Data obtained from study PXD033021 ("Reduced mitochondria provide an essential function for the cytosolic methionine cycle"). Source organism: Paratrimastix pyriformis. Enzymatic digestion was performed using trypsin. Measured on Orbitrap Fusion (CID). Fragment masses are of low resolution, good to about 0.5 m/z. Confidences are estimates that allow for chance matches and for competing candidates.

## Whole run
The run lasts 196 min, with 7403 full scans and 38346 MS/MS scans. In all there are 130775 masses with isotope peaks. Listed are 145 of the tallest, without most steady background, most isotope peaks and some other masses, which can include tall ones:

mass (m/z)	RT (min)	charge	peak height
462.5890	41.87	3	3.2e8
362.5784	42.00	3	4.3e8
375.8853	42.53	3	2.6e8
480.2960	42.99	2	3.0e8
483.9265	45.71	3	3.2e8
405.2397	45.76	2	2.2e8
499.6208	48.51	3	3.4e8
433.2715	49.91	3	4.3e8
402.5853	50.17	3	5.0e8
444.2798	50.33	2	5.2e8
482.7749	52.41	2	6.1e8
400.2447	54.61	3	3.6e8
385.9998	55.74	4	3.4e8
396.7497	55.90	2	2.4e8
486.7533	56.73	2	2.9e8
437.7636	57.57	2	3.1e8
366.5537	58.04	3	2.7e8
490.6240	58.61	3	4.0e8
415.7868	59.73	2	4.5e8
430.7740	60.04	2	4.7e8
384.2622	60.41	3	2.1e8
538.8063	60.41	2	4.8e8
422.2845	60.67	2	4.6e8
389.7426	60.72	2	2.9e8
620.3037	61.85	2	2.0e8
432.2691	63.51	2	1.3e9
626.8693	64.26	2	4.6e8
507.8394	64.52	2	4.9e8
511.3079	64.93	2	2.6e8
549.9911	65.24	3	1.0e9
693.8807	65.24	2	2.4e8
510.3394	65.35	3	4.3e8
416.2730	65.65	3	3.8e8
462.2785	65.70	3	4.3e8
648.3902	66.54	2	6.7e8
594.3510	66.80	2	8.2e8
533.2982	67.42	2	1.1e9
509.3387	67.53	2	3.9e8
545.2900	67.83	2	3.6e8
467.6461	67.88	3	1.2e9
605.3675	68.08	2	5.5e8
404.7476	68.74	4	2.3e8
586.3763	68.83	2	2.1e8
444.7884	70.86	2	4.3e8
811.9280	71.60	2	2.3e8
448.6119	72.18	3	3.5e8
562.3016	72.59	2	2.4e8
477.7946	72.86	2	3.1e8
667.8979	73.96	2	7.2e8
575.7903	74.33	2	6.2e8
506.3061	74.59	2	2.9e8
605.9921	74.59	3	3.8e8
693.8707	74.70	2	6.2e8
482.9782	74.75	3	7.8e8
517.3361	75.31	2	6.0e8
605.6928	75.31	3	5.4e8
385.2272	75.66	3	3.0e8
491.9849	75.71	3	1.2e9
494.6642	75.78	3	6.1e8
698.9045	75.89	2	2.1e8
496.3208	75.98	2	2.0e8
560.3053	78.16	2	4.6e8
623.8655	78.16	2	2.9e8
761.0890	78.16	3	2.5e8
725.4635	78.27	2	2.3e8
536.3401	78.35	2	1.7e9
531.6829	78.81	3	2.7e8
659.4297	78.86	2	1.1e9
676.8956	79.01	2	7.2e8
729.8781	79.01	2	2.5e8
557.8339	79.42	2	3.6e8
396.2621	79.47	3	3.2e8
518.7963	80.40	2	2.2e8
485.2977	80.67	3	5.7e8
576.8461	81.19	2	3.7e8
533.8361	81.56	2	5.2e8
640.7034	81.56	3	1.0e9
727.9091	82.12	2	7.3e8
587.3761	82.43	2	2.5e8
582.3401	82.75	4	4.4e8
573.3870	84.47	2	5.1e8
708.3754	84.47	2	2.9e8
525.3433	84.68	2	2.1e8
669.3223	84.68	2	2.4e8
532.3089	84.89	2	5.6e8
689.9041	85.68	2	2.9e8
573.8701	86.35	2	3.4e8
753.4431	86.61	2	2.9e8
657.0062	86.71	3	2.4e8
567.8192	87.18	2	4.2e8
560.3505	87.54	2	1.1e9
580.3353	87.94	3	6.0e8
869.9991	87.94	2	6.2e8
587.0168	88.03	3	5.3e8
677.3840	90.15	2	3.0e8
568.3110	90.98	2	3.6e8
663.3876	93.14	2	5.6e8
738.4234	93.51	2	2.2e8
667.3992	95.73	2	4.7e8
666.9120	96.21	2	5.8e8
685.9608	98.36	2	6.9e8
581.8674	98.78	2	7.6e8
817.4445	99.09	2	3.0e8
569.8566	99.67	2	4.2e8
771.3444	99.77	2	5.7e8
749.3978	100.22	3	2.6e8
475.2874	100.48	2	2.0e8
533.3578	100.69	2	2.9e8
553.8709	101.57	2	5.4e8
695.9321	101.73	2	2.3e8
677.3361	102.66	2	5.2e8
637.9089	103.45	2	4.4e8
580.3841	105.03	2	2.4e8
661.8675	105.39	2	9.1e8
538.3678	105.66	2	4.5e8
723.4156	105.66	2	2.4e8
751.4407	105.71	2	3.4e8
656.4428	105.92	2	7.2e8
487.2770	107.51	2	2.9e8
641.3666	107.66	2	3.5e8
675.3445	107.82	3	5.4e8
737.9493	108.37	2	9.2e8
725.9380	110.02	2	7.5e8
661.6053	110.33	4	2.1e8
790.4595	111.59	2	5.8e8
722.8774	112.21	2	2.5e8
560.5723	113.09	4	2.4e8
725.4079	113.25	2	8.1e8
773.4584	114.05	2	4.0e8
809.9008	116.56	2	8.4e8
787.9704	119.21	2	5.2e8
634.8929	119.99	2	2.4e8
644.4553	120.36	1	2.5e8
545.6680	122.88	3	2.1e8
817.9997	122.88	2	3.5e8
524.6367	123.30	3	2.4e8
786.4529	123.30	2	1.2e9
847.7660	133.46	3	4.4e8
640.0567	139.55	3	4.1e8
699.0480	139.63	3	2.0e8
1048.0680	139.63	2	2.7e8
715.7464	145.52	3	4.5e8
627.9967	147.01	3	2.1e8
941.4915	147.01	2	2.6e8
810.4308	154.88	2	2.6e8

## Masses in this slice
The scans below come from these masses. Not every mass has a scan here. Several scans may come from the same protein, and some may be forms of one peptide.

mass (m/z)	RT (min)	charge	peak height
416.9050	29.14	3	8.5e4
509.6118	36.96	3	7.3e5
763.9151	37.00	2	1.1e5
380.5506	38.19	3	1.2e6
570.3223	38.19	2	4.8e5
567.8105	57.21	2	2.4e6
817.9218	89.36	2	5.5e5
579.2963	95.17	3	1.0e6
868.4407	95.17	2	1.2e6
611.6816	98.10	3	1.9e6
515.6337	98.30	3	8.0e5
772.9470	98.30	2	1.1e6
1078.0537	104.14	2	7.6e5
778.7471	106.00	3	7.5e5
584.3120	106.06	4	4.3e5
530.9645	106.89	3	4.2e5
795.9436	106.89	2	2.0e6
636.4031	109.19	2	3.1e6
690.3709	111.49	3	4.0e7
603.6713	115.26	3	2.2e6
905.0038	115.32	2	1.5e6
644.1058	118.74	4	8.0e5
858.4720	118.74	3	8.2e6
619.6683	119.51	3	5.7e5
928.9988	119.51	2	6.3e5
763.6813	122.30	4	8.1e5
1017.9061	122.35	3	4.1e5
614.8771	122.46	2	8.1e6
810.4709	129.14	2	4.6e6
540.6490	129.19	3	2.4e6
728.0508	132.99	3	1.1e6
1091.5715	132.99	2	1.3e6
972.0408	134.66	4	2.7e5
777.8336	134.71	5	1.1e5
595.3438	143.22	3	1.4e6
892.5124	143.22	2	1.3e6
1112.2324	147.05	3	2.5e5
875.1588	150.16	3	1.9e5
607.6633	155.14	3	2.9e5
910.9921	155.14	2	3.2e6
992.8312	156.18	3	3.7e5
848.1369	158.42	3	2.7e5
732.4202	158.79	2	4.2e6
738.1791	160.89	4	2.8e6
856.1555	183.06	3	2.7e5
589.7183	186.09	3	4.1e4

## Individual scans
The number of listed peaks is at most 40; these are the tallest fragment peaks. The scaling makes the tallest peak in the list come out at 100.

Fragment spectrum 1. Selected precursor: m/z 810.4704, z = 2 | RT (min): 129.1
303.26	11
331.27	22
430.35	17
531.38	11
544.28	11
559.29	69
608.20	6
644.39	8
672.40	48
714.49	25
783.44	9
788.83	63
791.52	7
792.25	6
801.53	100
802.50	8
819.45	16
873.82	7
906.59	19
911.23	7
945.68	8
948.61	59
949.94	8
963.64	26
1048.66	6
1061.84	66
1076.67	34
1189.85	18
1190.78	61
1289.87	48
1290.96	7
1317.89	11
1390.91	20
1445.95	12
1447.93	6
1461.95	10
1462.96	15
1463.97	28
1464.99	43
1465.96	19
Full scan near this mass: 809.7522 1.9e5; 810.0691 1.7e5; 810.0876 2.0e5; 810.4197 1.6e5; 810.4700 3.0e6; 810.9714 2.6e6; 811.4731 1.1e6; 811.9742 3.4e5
Ion assignments: 544.28 y5, 714.49 y7, 948.61 y9, 1061.84 y10, 1190.78 y11, 1289.87 y12, 331.27 b1, 430.35 b2, 559.29 b3, 672.40 b4, 819.45 b5, 906.59 b6, 963.64 b7, 1076.67 b8, 1189.85 b9, 1317.89 b10, 1445.95 b12, 783.44 y8-H2O, 945.68 b7-H2O, 531.38 a3, 644.39 a4, 791.52 a5, 1048.66 a8, 303.26 y3 or a1, 1290.96 y12 isotope
Top hit: [+229.1629]-TVELFSGIIQGAR (99%)
Protein: Phosphoglycerate kinase (PGK, A0SNX2)

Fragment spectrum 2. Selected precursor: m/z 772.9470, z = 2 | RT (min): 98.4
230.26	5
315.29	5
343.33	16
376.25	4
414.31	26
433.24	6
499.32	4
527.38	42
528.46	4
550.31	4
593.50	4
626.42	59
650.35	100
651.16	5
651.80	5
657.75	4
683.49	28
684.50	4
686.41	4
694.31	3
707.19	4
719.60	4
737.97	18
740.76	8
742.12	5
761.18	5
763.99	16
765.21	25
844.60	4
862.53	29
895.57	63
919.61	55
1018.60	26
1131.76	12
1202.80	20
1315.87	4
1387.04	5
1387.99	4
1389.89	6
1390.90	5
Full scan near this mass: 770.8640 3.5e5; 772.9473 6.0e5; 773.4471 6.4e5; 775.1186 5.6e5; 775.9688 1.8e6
Ion assignments: 376.25 y1, 433.24 y2, 593.50 y3, 650.35 y4, 765.21 y5, 862.53 y6, 919.61 y7, 1018.60 y8, 1131.76 y9, 1202.80 y10, 343.33 b1, 414.31 b2, 527.38 b3, 626.42 b4, 683.49 b5, 895.57 b7, 315.29 a1, 499.32 a3, 763.99 precursor-H2O++, 528.46 b3 isotope, 651.16 y4 isotope, 684.50 b5 isotope
Top hit: [+229.1629]-IALVGPN[+0.9840]GC[+57.0215]GK[+229.1629] (99%)
Protein: ABC transporter F family member 1 (PAPYR_3329, A0ABQ8UQK7)

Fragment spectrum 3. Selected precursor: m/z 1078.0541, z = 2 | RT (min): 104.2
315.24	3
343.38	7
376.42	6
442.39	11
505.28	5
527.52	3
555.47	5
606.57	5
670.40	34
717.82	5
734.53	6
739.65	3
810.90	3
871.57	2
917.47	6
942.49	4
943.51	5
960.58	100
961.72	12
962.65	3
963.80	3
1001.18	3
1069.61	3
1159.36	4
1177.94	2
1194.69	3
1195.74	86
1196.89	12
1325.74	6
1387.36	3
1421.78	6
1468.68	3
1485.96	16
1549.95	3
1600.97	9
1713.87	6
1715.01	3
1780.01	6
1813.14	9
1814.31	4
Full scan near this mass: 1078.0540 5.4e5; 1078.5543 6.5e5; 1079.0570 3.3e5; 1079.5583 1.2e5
Ion assignments: 376.42 y1, 505.28 y2, 606.57 y3, 734.53 y4, 960.58 y6, 1325.74 y9, 1485.96 y10, 1600.97 y11, 1713.87 y12, 1813.14 y13, 343.38 b1, 442.39 b2, 555.47 b3, 670.40 b4, 917.47 b6, 1195.74 b8, 1421.78 b10, 1549.95 b11, 1780.01 b13, 943.51 y6-NH3, 1468.68 y10-NH3, 315.24 a1, 527.52 a3, 961.72 y6 isotope, 1196.89 b8 isotope, 1715.01 y12 isotope, 1814.31 y13 isotope
Top hit: [+229.1629]-IVIDC[+57.0215]SYDPEQTEK[+229.1629] (99%)
Protein: tRNA (guanine(9)-N(1))-methyltransferase (PAPYR_9382, A0ABQ8UDA8)

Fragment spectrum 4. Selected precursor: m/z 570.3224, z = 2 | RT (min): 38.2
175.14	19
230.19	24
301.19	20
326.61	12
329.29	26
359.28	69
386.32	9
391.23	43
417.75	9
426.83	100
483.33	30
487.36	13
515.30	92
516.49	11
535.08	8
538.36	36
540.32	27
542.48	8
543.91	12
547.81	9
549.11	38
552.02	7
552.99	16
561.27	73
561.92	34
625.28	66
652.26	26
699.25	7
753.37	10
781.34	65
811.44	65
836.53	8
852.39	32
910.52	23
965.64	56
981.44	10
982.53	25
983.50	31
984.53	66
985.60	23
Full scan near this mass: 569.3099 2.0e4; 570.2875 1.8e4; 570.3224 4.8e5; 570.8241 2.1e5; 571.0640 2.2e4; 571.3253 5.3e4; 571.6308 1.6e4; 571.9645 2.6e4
Ion assignments: 175.14 y1, 359.28 y3, 625.28 y5, 811.44 y7, 329.29 b1, 386.32 b2, 515.30 b3, 652.26 b4, 781.34 b5, 391.23 b5++, 852.39 b6, 426.83 b6++, 965.64 b7, 483.33 b7++, 301.19 a1, 487.36 a3, 753.37 a5, 561.27 precursor-H2O++, 516.49 b3 isotope
Top hit: [+229.1629]-VGEHEALR (99%)
Protein: ABC transporter F family member 1 (PAPYR_3329, A0ABQ8UQK7)

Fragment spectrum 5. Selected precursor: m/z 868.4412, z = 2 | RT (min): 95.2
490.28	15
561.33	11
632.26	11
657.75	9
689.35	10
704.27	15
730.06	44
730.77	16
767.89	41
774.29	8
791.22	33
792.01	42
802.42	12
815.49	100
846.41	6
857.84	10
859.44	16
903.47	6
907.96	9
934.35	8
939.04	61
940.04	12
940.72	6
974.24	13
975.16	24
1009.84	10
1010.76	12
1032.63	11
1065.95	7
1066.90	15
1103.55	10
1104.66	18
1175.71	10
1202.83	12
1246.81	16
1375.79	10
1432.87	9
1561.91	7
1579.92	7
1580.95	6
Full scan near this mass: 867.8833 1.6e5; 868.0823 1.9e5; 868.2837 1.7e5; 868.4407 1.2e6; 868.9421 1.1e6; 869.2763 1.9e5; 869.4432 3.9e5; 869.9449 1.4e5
Ion assignments: 704.27 y6, 934.35 y8, 1104.66 y10, 1175.71 y11, 1246.81 y12, 1375.79 y13, 490.28 b2, 561.33 b3, 632.26 b4, 689.35 b5, 802.42 b6, 903.47 b7, 1032.63 b8, 1103.55 b9, 1202.83 b10, 1432.87 b12, 1561.91 b13, 774.29 a6, 859.44 precursor-H2O++
Top hit: [+229.1629]-MEAAGLTEAVTEER (99%)
Protein: ABC transporter F family member 1 (PAPYR_3329, A0ABQ8UQK7)

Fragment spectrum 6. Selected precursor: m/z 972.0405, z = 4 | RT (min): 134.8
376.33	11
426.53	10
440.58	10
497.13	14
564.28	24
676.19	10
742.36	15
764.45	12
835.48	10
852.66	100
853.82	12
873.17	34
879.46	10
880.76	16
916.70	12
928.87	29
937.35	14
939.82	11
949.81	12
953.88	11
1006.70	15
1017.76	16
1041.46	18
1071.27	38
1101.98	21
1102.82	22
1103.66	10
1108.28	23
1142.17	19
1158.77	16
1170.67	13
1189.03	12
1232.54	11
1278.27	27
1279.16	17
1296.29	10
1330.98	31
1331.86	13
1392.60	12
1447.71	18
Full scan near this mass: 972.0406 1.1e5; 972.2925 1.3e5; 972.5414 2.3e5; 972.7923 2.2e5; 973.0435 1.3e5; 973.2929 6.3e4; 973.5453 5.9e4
Ion assignments: 376.33 y1, 564.28 y3, 764.45 y5, 835.48 y6, 1102.82 y9, 1330.98 y11, 873.17 y13++, 1189.03 y18++, 1232.54 y19++, 1296.29 y21++, 1447.71 y25++, 742.36 b5, 879.46 b6, 440.58 b6++, 497.13 b7++, 1006.70 b18++, 1071.27 b19++, 1278.27 b21++, 852.66 b21+++, 1392.60 b23++, 1017.76 b26+++, 1041.46 b27+++, 1108.28 b29+++, 1103.66 y9 isotope, 1331.86 y11 isotope
Top hit: [+229.1629]-LENVGHISTGGGASLEFLEGK[+229.1629]PMPGIASLTSK[+229.1629] (99%)
Protein: Phosphoglycerate kinase (PGK, A0SNX2)

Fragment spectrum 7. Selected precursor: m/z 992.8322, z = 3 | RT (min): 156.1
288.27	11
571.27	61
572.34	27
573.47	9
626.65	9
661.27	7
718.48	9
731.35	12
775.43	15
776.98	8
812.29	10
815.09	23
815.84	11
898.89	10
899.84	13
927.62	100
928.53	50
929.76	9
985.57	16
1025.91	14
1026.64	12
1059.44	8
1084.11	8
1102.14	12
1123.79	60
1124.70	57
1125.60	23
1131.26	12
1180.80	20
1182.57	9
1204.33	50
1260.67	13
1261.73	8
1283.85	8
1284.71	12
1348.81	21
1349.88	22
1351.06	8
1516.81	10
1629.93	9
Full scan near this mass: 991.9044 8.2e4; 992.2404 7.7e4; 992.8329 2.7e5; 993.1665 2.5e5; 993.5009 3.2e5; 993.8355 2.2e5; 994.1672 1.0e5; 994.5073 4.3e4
Ion assignments: 288.27 y2, 571.27 y5, 718.48 y6, 775.43 y7, 985.57 y9, 1260.67 y11, 815.09 y15++, 898.89 y17++, 1025.91 y20++, 1123.79 b8, 1180.80 b9, 1348.81 b11, 1516.81 b13, 927.62 y18++ or b6, 572.34 y5 isotope, 1261.73 y11 isotope
Top hit: [+229.1629]-VPAEWDPVGPAPAAEC[+57.0215]DPLGFPADLR (99%)
Protein: Telomere length regulation protein conserved domain-containing protein (PAPYR_6930, A0ABQ8UE57)

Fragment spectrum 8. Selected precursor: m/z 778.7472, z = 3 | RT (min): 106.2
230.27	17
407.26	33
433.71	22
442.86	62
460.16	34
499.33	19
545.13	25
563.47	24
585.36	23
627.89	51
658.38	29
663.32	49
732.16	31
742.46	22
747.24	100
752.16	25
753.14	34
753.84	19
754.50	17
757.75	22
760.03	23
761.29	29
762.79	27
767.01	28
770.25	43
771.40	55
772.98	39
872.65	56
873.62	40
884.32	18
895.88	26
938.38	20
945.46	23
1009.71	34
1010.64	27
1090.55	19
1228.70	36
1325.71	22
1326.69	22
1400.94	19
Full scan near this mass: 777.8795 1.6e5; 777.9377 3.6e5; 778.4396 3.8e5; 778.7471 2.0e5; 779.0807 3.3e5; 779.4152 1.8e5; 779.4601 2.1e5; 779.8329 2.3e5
Ion assignments: 658.38 y6, 771.40 y7, 872.65 y8, 1009.71 y9, 761.29 y14++, 938.38 y17++, 460.16 b2, 407.26 b5++, 884.32 b6, 442.86 b6++, 499.33 b7++, 563.47 b8++, 627.89 b9++, 1325.71 b10, 663.32 b10++, 732.16 b11++, 895.88 b14++, 945.46 b15++, 754.50 y7-NH3, 545.13 y5 or y15-H2O+++, 772.98 precursor-H2O+++, 873.62 y8 isotope, 1010.64 y9 isotope, 1326.69 b10 isotope
Top hit: [+229.1629]-DDHSEALQEAHTLIVIASR (99%)
Protein: Telomere length regulation protein conserved domain-containing protein (PAPYR_6930, A0ABQ8UE57)

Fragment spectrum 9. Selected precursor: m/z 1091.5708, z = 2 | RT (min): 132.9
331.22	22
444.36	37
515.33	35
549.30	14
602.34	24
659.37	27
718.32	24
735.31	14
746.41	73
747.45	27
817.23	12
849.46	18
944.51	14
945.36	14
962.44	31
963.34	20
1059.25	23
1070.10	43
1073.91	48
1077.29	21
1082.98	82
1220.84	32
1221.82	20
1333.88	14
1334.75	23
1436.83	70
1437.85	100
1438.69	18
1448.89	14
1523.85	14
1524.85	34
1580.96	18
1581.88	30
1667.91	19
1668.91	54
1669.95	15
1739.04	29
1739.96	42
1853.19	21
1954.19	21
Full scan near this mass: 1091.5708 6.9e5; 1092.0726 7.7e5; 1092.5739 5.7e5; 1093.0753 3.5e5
Ion assignments: 549.30 y5, 735.31 y6, 849.46 y7, 962.44 y8, 1436.83 y12, 1523.85 y13, 1580.96 y14, 1667.91 y15, 331.22 b1, 444.36 b2, 515.33 b3, 602.34 b4, 659.37 b5, 746.41 b6, 944.51 b8, 1333.88 b11, 718.32 y6-NH3, 1082.98 precursor-H2O++, 747.45 b6 isotope, 963.34 y8 isotope
Top hit: [+229.1629]-TLASGSPTFEINWSSLSR (99%)
Protein: Zeta toxin (PAPYR_9792, A0ABQ8U7K6)

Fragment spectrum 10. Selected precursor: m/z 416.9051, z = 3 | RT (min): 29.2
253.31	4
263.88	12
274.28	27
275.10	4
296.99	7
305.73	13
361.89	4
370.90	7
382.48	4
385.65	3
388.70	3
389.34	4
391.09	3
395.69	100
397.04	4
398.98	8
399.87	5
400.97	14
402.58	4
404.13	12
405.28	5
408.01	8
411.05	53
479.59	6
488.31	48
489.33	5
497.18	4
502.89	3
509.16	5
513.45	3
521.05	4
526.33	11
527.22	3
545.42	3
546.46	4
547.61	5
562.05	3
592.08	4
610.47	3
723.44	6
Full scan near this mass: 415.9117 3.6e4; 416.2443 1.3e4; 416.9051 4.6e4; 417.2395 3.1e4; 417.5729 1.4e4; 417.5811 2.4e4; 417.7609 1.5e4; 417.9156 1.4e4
Ion assignments: 274.28 y2, 389.34 y3, 526.33 y4, 263.88 y4++, 370.90 y6++, 610.47 b4, 305.73 b4++, 723.44 b5, 488.31 b7++, 411.05 precursor-H2O+++, 527.22 y4 isotope
Top hit: [+229.1629]-HAATIHDVR (95%)
Protein: Tetratricopeptide repeat protein (PAPYR_7895, A0ABQ8UHF6)

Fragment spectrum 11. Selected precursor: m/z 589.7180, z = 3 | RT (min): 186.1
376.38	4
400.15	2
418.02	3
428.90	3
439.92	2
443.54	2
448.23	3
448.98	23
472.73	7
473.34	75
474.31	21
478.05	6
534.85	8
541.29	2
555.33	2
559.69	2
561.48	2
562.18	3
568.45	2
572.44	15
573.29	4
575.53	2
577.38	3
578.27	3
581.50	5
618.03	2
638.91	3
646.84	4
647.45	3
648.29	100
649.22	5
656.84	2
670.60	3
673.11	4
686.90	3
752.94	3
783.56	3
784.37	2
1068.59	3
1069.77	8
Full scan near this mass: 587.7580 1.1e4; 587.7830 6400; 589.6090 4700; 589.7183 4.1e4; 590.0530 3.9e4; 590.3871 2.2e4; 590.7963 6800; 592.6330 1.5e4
Ion assignments: none
Top hit: no peptide assigned

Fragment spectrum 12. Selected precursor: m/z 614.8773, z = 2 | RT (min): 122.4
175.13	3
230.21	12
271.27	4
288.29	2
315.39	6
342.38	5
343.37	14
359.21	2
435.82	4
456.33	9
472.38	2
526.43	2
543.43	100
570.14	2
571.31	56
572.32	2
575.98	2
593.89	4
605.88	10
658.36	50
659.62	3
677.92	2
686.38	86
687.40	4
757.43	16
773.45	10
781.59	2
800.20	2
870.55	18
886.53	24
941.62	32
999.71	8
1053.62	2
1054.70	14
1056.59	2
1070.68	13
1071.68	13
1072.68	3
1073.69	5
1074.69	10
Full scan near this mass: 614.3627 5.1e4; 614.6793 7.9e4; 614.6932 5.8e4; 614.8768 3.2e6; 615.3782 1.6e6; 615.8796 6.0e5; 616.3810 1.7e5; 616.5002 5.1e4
Ion assignments: 175.13 y1, 288.29 y2, 359.21 y3, 472.38 y4, 543.43 y5, 658.36 y6, 773.45 y7, 886.53 y8, 343.37 b1, 456.33 b2, 571.31 b3, 686.38 b4, 757.43 b5, 870.55 b6, 941.62 b7, 1054.70 b8, 271.27 y2-NH3, 342.38 y3-NH3, 315.39 a1, 605.88 precursor-H2O++, 572.32 b3 isotope, 687.40 b4 isotope
Top hit: [+229.1629]-LLDDALALR (99%)
Protein: Zeta toxin (PAPYR_9792, A0ABQ8U7K6)

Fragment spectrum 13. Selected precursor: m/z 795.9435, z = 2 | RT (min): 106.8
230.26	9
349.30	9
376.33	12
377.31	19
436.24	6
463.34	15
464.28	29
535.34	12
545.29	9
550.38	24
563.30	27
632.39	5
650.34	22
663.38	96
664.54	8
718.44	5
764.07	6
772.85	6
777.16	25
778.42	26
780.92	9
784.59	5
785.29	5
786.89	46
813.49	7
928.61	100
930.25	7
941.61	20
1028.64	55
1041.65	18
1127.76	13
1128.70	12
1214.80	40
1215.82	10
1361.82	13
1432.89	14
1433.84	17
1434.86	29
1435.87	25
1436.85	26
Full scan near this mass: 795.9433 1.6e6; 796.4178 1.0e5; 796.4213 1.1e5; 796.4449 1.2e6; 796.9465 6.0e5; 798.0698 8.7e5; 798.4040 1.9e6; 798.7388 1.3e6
Ion assignments: 376.33 y1, 463.34 y2, 550.38 y3, 663.38 y4, 778.42 y5, 941.61 y6, 1028.64 y7, 1127.76 y8, 1214.80 y9, 377.31 b1, 464.28 b2, 563.30 b3, 650.34 b4, 813.49 b5, 928.61 b6, 1041.65 b7, 545.29 b3-H2O, 632.39 b4-H2O, 349.30 a1, 436.24 a2, 535.34 a3, 786.89 precursor-H2O++, 664.54 y4 isotope
Top hit: [+229.1629]-FSVSYDLSSK[+229.1629] (99%)
Protein: ABC transporter F family member 1 (PAPYR_3329, A0ABQ8UQK7)

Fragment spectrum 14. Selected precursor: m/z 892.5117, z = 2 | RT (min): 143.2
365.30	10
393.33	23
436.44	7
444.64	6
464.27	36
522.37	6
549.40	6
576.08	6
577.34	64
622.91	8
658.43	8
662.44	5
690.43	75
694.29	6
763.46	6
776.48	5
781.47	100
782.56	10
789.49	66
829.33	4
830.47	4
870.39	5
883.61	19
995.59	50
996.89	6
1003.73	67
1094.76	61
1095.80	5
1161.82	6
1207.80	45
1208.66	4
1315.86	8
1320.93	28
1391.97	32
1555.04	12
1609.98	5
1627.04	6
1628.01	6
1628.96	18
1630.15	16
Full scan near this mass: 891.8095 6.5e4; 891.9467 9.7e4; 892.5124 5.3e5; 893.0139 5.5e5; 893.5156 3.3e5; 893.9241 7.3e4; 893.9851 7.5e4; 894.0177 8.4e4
Ion assignments: 522.37 y4, 694.29 y6, 781.47 y7, 995.59 y9, 1094.76 y10, 1207.80 y11, 1320.93 y12, 1391.97 y13, 393.33 b1, 464.27 b2, 577.34 b3, 690.43 b4, 789.49 b5, 1003.73 b7, 1161.82 b9, 1609.98 b13, 763.46 y7-H2O, 1315.86 b11-H2O, 365.30 a1, 436.44 a2, 549.40 a3, 662.44 a4, 883.61 precursor-H2O++, 782.56 y7 isotope, 1095.80 y10 isotope, 1208.66 y11 isotope
Top hit: [+229.1629]-YALLVVDSATALYR (99%)
Protein: DNA repair protein RAD51 homolog (PAPYR_4332, A0ABQ8UNL1)

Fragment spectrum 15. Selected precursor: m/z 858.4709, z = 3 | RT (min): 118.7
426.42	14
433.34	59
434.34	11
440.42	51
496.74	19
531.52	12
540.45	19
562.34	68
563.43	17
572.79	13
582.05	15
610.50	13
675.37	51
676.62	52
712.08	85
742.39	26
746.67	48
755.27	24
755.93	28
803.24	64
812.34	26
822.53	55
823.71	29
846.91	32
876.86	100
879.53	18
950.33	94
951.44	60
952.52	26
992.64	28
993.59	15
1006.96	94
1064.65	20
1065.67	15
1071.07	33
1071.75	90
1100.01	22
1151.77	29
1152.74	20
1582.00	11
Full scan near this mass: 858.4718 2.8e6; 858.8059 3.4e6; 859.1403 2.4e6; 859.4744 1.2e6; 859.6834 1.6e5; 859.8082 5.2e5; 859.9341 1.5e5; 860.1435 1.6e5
Compared with scan 6, this peptide measures about 1311.74 Da lighter. Shared peaks include scan 6's b5, b6, b6++, b7++, b18++ and b19++.
Ion assignments: 433.34 y2, 562.34 y3, 675.37 y4, 822.53 y5, 1064.65 y7, 1151.77 y8, 742.39 b5, 879.53 b6, 440.42 b6++, 992.64 b7, 496.74 b7++, 540.45 b8++, 676.62 b12++, 712.08 b13++, 755.27 b14++, 812.34 b15++, 876.86 b16++, 950.33 b17++, 1006.96 b18++, 1071.07 b19++, 1100.01 b20++, 610.50 b10-H2O++, 434.34 y2 isotope, 563.43 y3 isotope, 823.71 y5 isotope, 993.59 b7 isotope, 1065.67 y7 isotope, 1152.74 y8 isotope
Top hit: [+229.1629]-LENVGHISTGGGASLEFLEGK[+229.1629] (99%)
Protein: Phosphoglycerate kinase (PGK, A0SNX2)

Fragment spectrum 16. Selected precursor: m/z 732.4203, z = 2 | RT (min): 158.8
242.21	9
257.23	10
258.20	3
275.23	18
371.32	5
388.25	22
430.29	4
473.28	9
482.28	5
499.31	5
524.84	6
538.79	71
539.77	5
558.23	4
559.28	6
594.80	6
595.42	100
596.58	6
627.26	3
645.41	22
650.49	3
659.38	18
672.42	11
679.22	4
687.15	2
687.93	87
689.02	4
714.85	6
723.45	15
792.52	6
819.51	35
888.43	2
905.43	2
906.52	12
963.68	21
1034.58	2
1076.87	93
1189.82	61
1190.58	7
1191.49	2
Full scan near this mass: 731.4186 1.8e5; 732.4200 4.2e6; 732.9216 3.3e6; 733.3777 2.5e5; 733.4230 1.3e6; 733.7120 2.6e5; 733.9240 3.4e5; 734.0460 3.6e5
Against scan 1, this peptide measures about 156.10 Da lighter. The peaks in common include that scan's b2, b3, b4, b5, b6, b7, b8 and b9. Shifted by that mass: that scan's y5 to 388.25 (y4 here), y7 to 558.23 (y6 here), y9 to 792.52 (y8 here), y10 to 905.43 (y9 here), y11 to 1034.58 (y10 here).
Ion assignments: 275.23 y3, 388.25 y4, 558.23 y6, 645.41 y7, 792.52 y8, 905.43 y9, 1034.58 y10, 430.29 b2, 559.28 b3, 672.42 b4, 819.51 b5, 906.52 b6, 963.68 b7, 1076.87 b8, 1189.82 b9, 257.23 y3-H2O, 371.32 y4-NH3, 627.26 y7-H2O, 723.45 precursor-H2O++
Top hit: [+229.1629]-TVELFSGIIQGA (99%)
Protein: Phosphoglycerate kinase (PGK, A0SNX2)

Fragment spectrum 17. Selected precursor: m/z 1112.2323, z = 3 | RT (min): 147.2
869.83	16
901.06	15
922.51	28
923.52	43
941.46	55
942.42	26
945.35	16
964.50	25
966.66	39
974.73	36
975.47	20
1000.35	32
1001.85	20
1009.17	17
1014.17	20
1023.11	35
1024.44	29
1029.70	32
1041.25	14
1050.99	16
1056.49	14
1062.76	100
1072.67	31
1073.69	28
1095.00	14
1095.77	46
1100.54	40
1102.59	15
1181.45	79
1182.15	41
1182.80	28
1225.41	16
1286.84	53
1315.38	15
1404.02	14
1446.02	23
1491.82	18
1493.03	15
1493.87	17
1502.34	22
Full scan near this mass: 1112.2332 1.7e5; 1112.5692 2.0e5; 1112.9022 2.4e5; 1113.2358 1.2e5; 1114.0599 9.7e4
Ion assignments: none
Top hit: not identified

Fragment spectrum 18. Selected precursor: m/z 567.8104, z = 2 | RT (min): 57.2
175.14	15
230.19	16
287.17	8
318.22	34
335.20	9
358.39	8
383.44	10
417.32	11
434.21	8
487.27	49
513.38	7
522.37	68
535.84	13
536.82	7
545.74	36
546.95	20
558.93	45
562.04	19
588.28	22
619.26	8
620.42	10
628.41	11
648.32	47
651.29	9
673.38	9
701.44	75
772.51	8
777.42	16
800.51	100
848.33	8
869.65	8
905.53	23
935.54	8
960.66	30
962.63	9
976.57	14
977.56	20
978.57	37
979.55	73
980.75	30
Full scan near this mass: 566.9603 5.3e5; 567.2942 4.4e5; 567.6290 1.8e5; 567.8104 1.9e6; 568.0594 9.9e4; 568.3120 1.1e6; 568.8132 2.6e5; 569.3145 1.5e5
Ion assignments: 175.14 y1, 335.20 y2, 434.21 y3, 648.32 y5, 777.42 y6, 848.33 y7, 287.17 b1, 358.39 b2, 487.27 b3, 588.28 b4, 701.44 b5, 800.51 b6, 960.66 b7, 673.38 a5, 772.51 a6, 558.93 precursor-H2O++
Top hit: [+229.1629]-GAETLVC[+57.0215]R (99%)
Protein: Telomere length regulation protein conserved domain-containing protein (PAPYR_6930, A0ABQ8UE57)

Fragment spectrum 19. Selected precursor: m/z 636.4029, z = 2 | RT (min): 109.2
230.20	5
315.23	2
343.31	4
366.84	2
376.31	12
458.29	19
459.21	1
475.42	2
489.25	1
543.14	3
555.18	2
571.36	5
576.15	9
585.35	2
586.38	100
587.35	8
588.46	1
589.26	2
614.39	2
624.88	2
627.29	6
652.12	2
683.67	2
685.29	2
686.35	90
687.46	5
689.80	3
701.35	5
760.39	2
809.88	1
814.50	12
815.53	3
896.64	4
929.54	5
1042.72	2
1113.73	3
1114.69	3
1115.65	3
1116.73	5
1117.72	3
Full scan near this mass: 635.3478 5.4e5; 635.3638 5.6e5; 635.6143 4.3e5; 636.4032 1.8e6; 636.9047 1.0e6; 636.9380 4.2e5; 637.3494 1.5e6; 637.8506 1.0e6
Ion assignments: 376.31 y1, 586.38 y3, 701.35 y4, 814.50 y5, 929.54 y6, 343.31 b1, 458.29 b2, 571.36 b3, 686.35 b4, 896.64 b6, 315.23 a1, 627.29 precursor-H2O++, 459.21 b2 isotope, 587.35 y3 isotope, 687.46 b4 isotope, 815.53 y5 isotope
Top hit: [+229.1629]-IDLDPIK[+229.1629] (99%)
Protein: ABC transporter F family member 1 (PAPYR_3329, A0ABQ8UQK7)

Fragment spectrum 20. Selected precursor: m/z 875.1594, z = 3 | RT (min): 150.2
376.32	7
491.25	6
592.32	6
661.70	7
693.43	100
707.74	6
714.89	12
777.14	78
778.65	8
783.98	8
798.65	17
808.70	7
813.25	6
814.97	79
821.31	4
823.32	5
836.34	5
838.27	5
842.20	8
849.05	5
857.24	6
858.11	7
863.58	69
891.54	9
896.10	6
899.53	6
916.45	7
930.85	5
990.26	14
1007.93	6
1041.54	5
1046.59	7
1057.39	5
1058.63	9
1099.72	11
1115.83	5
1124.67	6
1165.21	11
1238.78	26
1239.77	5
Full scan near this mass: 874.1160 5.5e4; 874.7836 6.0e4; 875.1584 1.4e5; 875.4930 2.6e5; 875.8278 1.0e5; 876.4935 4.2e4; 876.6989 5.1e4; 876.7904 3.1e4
Ion assignments: none
Top hit: unknown

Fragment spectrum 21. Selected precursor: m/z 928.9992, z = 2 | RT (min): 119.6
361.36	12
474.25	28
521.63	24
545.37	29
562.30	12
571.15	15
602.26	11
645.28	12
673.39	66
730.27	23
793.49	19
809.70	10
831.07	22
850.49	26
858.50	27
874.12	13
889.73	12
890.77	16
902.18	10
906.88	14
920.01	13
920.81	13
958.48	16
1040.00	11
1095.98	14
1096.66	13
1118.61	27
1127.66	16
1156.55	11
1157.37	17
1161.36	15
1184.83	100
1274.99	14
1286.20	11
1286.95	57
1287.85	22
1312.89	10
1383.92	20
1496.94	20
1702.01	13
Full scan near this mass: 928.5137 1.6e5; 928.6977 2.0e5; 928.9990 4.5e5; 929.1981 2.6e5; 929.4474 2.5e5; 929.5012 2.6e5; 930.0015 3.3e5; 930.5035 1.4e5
Ion assignments: 730.27 y6, 958.48 y8, 1184.83 y10, 1383.92 y12, 474.25 b2, 673.39 b4, 1127.66 b8, 361.36 b1 or y2, 545.37 y4 or b3, 1312.89 y11 or b10, 1496.94 b12 or y13, 920.01 precursor-H2O++
Top hit: [+229.1629]-MLAQPEVEANLAWR (99%)
Protein: Telomere length regulation protein conserved domain-containing protein (PAPYR_6930, A0ABQ8UE57)

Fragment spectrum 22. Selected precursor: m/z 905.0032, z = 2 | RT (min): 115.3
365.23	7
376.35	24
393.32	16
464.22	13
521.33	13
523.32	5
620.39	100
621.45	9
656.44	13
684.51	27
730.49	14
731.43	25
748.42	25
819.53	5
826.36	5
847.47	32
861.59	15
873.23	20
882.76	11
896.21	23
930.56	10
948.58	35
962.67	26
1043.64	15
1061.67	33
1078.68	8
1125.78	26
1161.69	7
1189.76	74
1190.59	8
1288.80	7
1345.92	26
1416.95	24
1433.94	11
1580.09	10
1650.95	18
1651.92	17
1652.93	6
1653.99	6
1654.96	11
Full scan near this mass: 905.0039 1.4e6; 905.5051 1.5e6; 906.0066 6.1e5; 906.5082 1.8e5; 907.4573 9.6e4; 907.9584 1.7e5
Ion assignments: 376.35 y1, 523.32 y2, 620.39 y3, 748.42 y4, 861.59 y5, 962.67 y6, 1125.78 y7, 1288.80 y8, 1345.92 y9, 1416.95 y10, 393.32 b1, 464.22 b2, 521.33 b3, 684.51 b4, 847.47 b5, 948.58 b6, 1061.67 b7, 1189.76 b8, 1433.94 b10, 730.49 y4-H2O, 731.43 y4-NH3, 930.56 b6-H2O, 1043.64 b7-H2O, 365.23 a1, 656.44 a4, 819.53 a5, 1161.69 a8, 896.21 precursor-H2O++, 621.45 y3 isotope, 1190.59 b8 isotope
Top hit: [+229.1629]-YAGYYTIQPFK[+229.1629] (99%)
Protein: Sphingomyelin phosphodiesterase (PAPYR_5773, A0ABQ8UMJ5)

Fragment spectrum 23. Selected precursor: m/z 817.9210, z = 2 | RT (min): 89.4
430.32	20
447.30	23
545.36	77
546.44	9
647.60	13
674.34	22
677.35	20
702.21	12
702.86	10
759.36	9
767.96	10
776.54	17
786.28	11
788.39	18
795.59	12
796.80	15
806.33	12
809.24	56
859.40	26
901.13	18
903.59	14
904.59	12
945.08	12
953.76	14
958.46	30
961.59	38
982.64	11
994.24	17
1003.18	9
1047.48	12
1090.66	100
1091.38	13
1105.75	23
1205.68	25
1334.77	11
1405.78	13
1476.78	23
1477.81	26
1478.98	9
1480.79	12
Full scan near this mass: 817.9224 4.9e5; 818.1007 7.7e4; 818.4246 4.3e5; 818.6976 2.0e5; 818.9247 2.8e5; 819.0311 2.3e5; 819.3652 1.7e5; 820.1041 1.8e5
Ion assignments: 677.35 y6, 776.54 y7, 904.59 y9, 961.59 y10, 1090.66 y11, 1205.68 y12, 1334.77 y13, 430.32 b2, 545.36 b3, 674.34 b4, 788.39 b6, 859.40 b7, 958.46 b8, 1105.75 b9, 809.24 precursor-H2O++, 546.44 b3 isotope
Top hit: [+229.1629]-AEDEGGAVFLNAGR (99%)
Protein: Uncharacterized protein (PAPYR_5074, A0ABQ8UJN6)

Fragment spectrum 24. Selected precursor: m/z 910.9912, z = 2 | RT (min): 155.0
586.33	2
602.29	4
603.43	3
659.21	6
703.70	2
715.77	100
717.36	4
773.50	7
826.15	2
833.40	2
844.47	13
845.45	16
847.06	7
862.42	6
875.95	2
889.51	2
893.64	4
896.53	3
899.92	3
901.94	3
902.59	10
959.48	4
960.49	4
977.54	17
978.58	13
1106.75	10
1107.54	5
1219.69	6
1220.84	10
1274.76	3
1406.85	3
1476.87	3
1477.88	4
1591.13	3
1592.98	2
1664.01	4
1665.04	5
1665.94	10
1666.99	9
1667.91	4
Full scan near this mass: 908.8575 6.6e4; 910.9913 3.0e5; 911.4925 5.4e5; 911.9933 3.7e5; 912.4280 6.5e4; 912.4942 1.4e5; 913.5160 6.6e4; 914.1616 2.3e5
Ion assignments: 602.29 y5, 862.42 b5, 977.54 b6, 1106.75 b7, 1219.69 b8, 1476.87 b10, 845.45 b5-NH3, 960.49 b6-NH3, 715.77 y10++ or y6, 844.47 y7 or b5-H2O, 901.94 precursor-H2O++, 978.58 b6 isotope
Top hit: [+42.0106]-SFDLK[+229.1629]DEIWALGR (99%)
Protein: RWD domain-containing protein (PAPYR_9082, A0ABQ8UAU0)

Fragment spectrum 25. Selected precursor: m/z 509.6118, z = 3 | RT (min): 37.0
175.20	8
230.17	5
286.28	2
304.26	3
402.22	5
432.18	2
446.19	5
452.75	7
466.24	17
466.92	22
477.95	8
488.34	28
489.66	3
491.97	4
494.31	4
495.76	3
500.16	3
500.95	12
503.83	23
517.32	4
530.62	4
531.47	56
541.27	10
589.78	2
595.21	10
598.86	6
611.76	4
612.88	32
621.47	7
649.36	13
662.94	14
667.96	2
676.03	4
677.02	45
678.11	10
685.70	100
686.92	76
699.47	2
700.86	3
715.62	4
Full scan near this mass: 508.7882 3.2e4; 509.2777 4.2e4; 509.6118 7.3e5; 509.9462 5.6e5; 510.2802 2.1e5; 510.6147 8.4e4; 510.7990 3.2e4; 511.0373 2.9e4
Ion assignments: 175.20 y1, 466.24 y3, 595.21 y4, 541.27 y6++, 446.19 b2, 402.22 b3++, 466.92 b4++, 531.47 b5++, 612.88 b6++, 677.02 b7++, 503.83 precursor-H2O+++
Top hit: [+229.1629]-SEK[+229.1629]EEYQR (90%)
Protein: ABC transporter F family member 1 (PAPYR_3329, A0ABQ8UQK7)

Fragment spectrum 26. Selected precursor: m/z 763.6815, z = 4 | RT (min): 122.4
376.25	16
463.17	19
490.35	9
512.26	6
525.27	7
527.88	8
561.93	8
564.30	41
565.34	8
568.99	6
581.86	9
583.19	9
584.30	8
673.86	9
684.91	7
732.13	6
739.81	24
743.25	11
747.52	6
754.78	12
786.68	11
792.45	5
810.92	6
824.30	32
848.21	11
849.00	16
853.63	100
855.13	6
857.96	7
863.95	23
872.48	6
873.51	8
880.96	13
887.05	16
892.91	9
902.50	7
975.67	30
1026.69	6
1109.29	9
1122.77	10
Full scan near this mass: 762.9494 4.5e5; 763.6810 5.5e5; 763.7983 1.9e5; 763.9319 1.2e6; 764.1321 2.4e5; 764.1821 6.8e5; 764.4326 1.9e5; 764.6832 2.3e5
Against scan 6, the neutral mass is about 833.44 Da lighter. The peaks in common include scan 6's y1 and y3. Moved by the same mass, divided by the ion's charge: that scan's b23++ to 975.67 (b15++ here).
Ion assignments: 376.25 y1, 463.17 y2, 564.30 y3, 673.86 y11++, 880.96 y13++, 902.50 b8, 853.63 b13++, 975.67 b15++, 1109.29 b18++, 747.52 y5-NH3, 892.91 b14-H2O++, 581.86 b10++ or y13-H2O+++, 565.34 y3 isotope
Top hit: [+229.1629]-TGGGASLEFLEGK[+229.1629]PM[+15.9949]PGIASLTSK[+229.1629] (90%)
Protein: Phosphoglycerate kinase (PGK, A0SNX2)

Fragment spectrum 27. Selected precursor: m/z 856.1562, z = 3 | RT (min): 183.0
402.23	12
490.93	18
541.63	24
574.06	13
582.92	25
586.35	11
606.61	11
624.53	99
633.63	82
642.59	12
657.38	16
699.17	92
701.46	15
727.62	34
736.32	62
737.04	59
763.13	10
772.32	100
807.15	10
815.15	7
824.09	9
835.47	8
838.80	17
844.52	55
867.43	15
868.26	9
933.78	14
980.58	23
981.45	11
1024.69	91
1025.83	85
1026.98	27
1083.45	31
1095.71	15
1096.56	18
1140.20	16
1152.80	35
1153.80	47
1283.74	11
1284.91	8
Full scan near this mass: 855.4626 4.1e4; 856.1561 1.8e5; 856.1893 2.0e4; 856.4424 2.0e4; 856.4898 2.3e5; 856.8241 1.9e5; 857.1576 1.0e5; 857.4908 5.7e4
Ion assignments: 402.23 y3, 586.35 y5, 701.46 y6, 1024.69 y9, 1095.71 y10, 1152.80 y11, 642.59 y12++, 657.38 b4, 867.43 b6, 980.58 b7, 490.93 b7++, 736.32 b12++, 772.32 b13++, 933.78 b16++, 1083.45 b19++, 699.17 b11-H2O++, 727.62 b12-H2O++, 763.13 b13-H2O++, 1283.74 y12 or b10, 868.26 b6 isotope, 981.45 b7 isotope
Top hit: [+229.1629]-LQADPILTTTMGAPLLDAILNR (90%)
Protein: Uncharacterized protein (PAPYR_4826, A0ABQ8UMR1)

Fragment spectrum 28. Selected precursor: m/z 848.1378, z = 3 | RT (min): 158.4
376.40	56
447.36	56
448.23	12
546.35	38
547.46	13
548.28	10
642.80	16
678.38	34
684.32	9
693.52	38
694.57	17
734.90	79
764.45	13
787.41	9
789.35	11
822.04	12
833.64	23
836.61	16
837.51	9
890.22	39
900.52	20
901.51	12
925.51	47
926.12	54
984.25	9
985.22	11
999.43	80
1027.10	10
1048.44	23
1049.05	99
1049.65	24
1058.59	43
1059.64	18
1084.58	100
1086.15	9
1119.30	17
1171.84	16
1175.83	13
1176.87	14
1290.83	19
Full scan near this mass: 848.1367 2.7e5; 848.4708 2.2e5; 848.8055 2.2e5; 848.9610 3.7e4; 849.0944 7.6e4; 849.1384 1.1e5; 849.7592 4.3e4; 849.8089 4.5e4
Ion assignments: 376.40 y1, 447.36 y2, 546.35 y3, 693.52 y4, 764.45 y5, 684.32 y10++, 822.04 y12++, 1049.65 y17++, 787.41 b6, 900.52 b7, 1175.83 b9, 1290.83 b10, 833.64 b13++, 890.22 b14++, 925.51 b15++, 999.43 b16++, 1048.44 b17++, 984.25 y16-H2O++, 448.23 y2 isotope, 547.46 y3 isotope, 901.51 b7 isotope
Top hit: [+229.1629]-QSIAGTIFQDPDYLAFVAK[+229.1629] (99%)
Protein: Regulator of nonsense-mediated decay (PAPYR_6628, A0ABQ8UF00)

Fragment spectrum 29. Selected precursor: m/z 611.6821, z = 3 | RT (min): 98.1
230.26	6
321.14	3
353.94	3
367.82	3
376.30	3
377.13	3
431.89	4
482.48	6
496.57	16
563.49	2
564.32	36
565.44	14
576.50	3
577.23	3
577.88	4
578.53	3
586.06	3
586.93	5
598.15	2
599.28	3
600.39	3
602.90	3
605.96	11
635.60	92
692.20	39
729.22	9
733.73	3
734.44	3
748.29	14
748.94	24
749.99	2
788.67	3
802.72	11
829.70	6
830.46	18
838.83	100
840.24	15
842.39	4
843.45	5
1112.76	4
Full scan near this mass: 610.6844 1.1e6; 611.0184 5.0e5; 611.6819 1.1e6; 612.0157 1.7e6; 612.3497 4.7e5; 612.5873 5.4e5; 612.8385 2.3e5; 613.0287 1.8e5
Ion assignments: 564.32 y4, 842.39 y6, 729.22 y9++, 734.44 b2, 367.82 b2++, 431.89 b3++, 496.57 b4++, 577.88 b5++, 635.60 b6++, 692.20 b7++, 748.29 b8++, 830.46 b9++, 321.14 y2-NH3, 605.96 precursor-H2O+++, 565.44 y4 isotope
Top hit: [+229.1629]-FK[+229.1629]QEYDLLYR (99%)
Protein: Uncharacterized protein (PAPYR_1518, A0ABQ8USN5)

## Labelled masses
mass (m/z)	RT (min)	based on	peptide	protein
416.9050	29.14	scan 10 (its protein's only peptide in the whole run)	[+229.1629]-HAATIHDVR	Tetratricopeptide repeat protein (A0ABQ8UHF6) (rests on one peptide)
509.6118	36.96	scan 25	[+229.1629]-SEK[+229.1629]EEYQR	ABC transporter F family member 1 (A0ABQ8UQK7)
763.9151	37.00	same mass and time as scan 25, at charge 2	[+229.1629]-SEK[+229.1629]EEYQR	ABC transporter F family member 1 (A0ABQ8UQK7)
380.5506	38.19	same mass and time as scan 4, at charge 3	[+229.1629]-VGEHEALR	ABC transporter F family member 1 (A0ABQ8UQK7)
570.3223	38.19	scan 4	[+229.1629]-VGEHEALR	ABC transporter F family member 1 (A0ABQ8UQK7)
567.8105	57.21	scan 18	[+229.1629]-GAETLVC[+57.0215]R	Telomere length regulation protein conserved domain-containing protein (A0ABQ8UE57)
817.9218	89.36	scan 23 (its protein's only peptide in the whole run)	[+229.1629]-AEDEGGAVFLNAGR	Uncharacterized protein (A0ABQ8UJN6) (rests on one peptide)
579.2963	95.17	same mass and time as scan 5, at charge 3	[+229.1629]-MEAAGLTEAVTEER	ABC transporter F family member 1 (A0ABQ8UQK7)
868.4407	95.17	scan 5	[+229.1629]-MEAAGLTEAVTEER	ABC transporter F family member 1 (A0ABQ8UQK7)
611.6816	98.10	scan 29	[+229.1629]-FK[+229.1629]QEYDLLYR	Uncharacterized protein (A0ABQ8USN5)
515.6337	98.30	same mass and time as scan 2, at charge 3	[+229.1629]-IALVGPN[+0.9840]GC[+57.0215]GK[+229.1629]	ABC transporter F family member 1 (A0ABQ8UQK7)
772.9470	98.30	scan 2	[+229.1629]-IALVGPN[+0.9840]GC[+57.0215]GK[+229.1629]	ABC transporter F family member 1 (A0ABQ8UQK7)
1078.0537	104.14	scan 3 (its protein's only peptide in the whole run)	[+229.1629]-IVIDC[+57.0215]SYDPEQTEK[+229.1629]	tRNA (guanine(9)-N(1))-methyltransferase (A0ABQ8UDA8) (rests on one peptide)
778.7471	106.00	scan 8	[+229.1629]-DDHSEALQEAHTLIVIASR	Telomere length regulation protein conserved domain-containing protein (A0ABQ8UE57)
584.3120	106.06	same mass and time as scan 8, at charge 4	[+229.1629]-DDHSEALQEAHTLIVIASR	Telomere length regulation protein conserved domain-containing protein (A0ABQ8UE57)
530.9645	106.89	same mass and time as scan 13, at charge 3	[+229.1629]-FSVSYDLSSK[+229.1629]	ABC transporter F family member 1 (A0ABQ8UQK7)
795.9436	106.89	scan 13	[+229.1629]-FSVSYDLSSK[+229.1629]	ABC transporter F family member 1 (A0ABQ8UQK7)
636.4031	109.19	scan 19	[+229.1629]-IDLDPIK[+229.1629]	ABC transporter F family member 1 (A0ABQ8UQK7)
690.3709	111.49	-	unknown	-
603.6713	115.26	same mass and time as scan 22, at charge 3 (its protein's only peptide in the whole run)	[+229.1629]-YAGYYTIQPFK[+229.1629]	Sphingomyelin phosphodiesterase (A0ABQ8UMJ5) (rests on one peptide)
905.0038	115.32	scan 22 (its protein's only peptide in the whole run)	[+229.1629]-YAGYYTIQPFK[+229.1629]	Sphingomyelin phosphodiesterase (A0ABQ8UMJ5) (rests on one peptide)
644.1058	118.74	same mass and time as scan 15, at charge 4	[+229.1629]-LENVGHISTGGGASLEFLEGK[+229.1629]	PGK
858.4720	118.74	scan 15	[+229.1629]-LENVGHISTGGGASLEFLEGK[+229.1629]	PGK
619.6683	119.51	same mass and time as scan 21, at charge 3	[+229.1629]-MLAQPEVEANLAWR	Telomere length regulation protein conserved domain-containing protein (A0ABQ8UE57)
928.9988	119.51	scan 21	[+229.1629]-MLAQPEVEANLAWR	Telomere length regulation protein conserved domain-containing protein (A0ABQ8UE57)
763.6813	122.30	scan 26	[+229.1629]-TGGGASLEFLEGK[+229.1629]PM[+15.9949]PGIASLTSK[+229.1629]	PGK
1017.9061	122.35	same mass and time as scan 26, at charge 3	[+229.1629]-TGGGASLEFLEGK[+229.1629]PM[+15.9949]PGIASLTSK[+229.1629]	PGK
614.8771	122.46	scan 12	[+229.1629]-LLDDALALR	Zeta toxin (A0ABQ8U7K6)
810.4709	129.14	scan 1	[+229.1629]-TVELFSGIIQGAR	PGK
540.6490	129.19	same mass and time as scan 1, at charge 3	[+229.1629]-TVELFSGIIQGAR	PGK
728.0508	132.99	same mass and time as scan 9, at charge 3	[+229.1629]-TLASGSPTFEINWSSLSR	Zeta toxin (A0ABQ8U7K6)
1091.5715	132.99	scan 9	[+229.1629]-TLASGSPTFEINWSSLSR	Zeta toxin (A0ABQ8U7K6)
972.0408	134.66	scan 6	[+229.1629]-LENVGHISTGGGASLEFLEGK[+229.1629]PMPGIASLTSK[+229.1629]	PGK
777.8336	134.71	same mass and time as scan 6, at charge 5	[+229.1629]-LENVGHISTGGGASLEFLEGK[+229.1629]PMPGIASLTSK[+229.1629]	PGK
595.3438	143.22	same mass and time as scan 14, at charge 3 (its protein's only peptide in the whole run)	[+229.1629]-YALLVVDSATALYR	DNA repair protein RAD51 homolog (A0ABQ8UNL1) (rests on one peptide)
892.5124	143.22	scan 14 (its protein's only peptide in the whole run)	[+229.1629]-YALLVVDSATALYR	DNA repair protein RAD51 homolog (A0ABQ8UNL1) (rests on one peptide)
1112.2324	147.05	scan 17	unknown	-
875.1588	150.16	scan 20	unknown	-
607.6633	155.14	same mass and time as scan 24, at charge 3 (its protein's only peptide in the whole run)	[+42.0106]-SFDLK[+229.1629]DEIWALGR	RWD domain-containing protein (A0ABQ8UAU0) (rests on one peptide)
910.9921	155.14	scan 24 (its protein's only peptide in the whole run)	[+42.0106]-SFDLK[+229.1629]DEIWALGR	RWD domain-containing protein (A0ABQ8UAU0) (rests on one peptide)
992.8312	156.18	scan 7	[+229.1629]-VPAEWDPVGPAPAAEC[+57.0215]DPLGFPADLR	Telomere length regulation protein conserved domain-containing protein (A0ABQ8UE57)
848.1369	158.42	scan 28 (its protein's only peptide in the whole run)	[+229.1629]-QSIAGTIFQDPDYLAFVAK[+229.1629]	Regulator of nonsense-mediated decay (A0ABQ8UF00) (rests on one peptide)
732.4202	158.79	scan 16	[+229.1629]-TVELFSGIIQGA	PGK
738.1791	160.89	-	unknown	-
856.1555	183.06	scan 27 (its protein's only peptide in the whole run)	[+229.1629]-LQADPILTTTMGAPLLDAILNR	Uncharacterized protein (A0ABQ8UMR1) (rests on one peptide)
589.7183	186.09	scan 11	unknown	-

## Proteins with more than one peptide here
- Scans 1, 6, 15, 16 and 26: 5 peptides of Phosphoglycerate kinase (PGK, A0SNX2). These scans cover residues 303-315 and 368-399 of its 401 residues.
- Scans 2, 4, 5, 13, 19 and 25: 6 peptides of ABC transporter F family member 1 (PAPYR_3329, A0ABQ8UQK7). These scans cover residues 298-305, 826-842, 1391-1398, 1469-1482 and 1547-1557 of its 1714 residues.
- Scans 7, 8, 18 and 21: 4 peptides of Telomere length regulation protein conserved domain-containing protein (PAPYR_6930, A0ABQ8UE57). These scans cover residues 401-426, 1330-1343, 1366-1384 and 2092-2099 of its 2213 residues.
- Scans 9 and 12: 2 peptides of Zeta toxin (PAPYR_9792, A0ABQ8U7K6). These scans cover residues 109-117 and 222-239 of its 327 residues.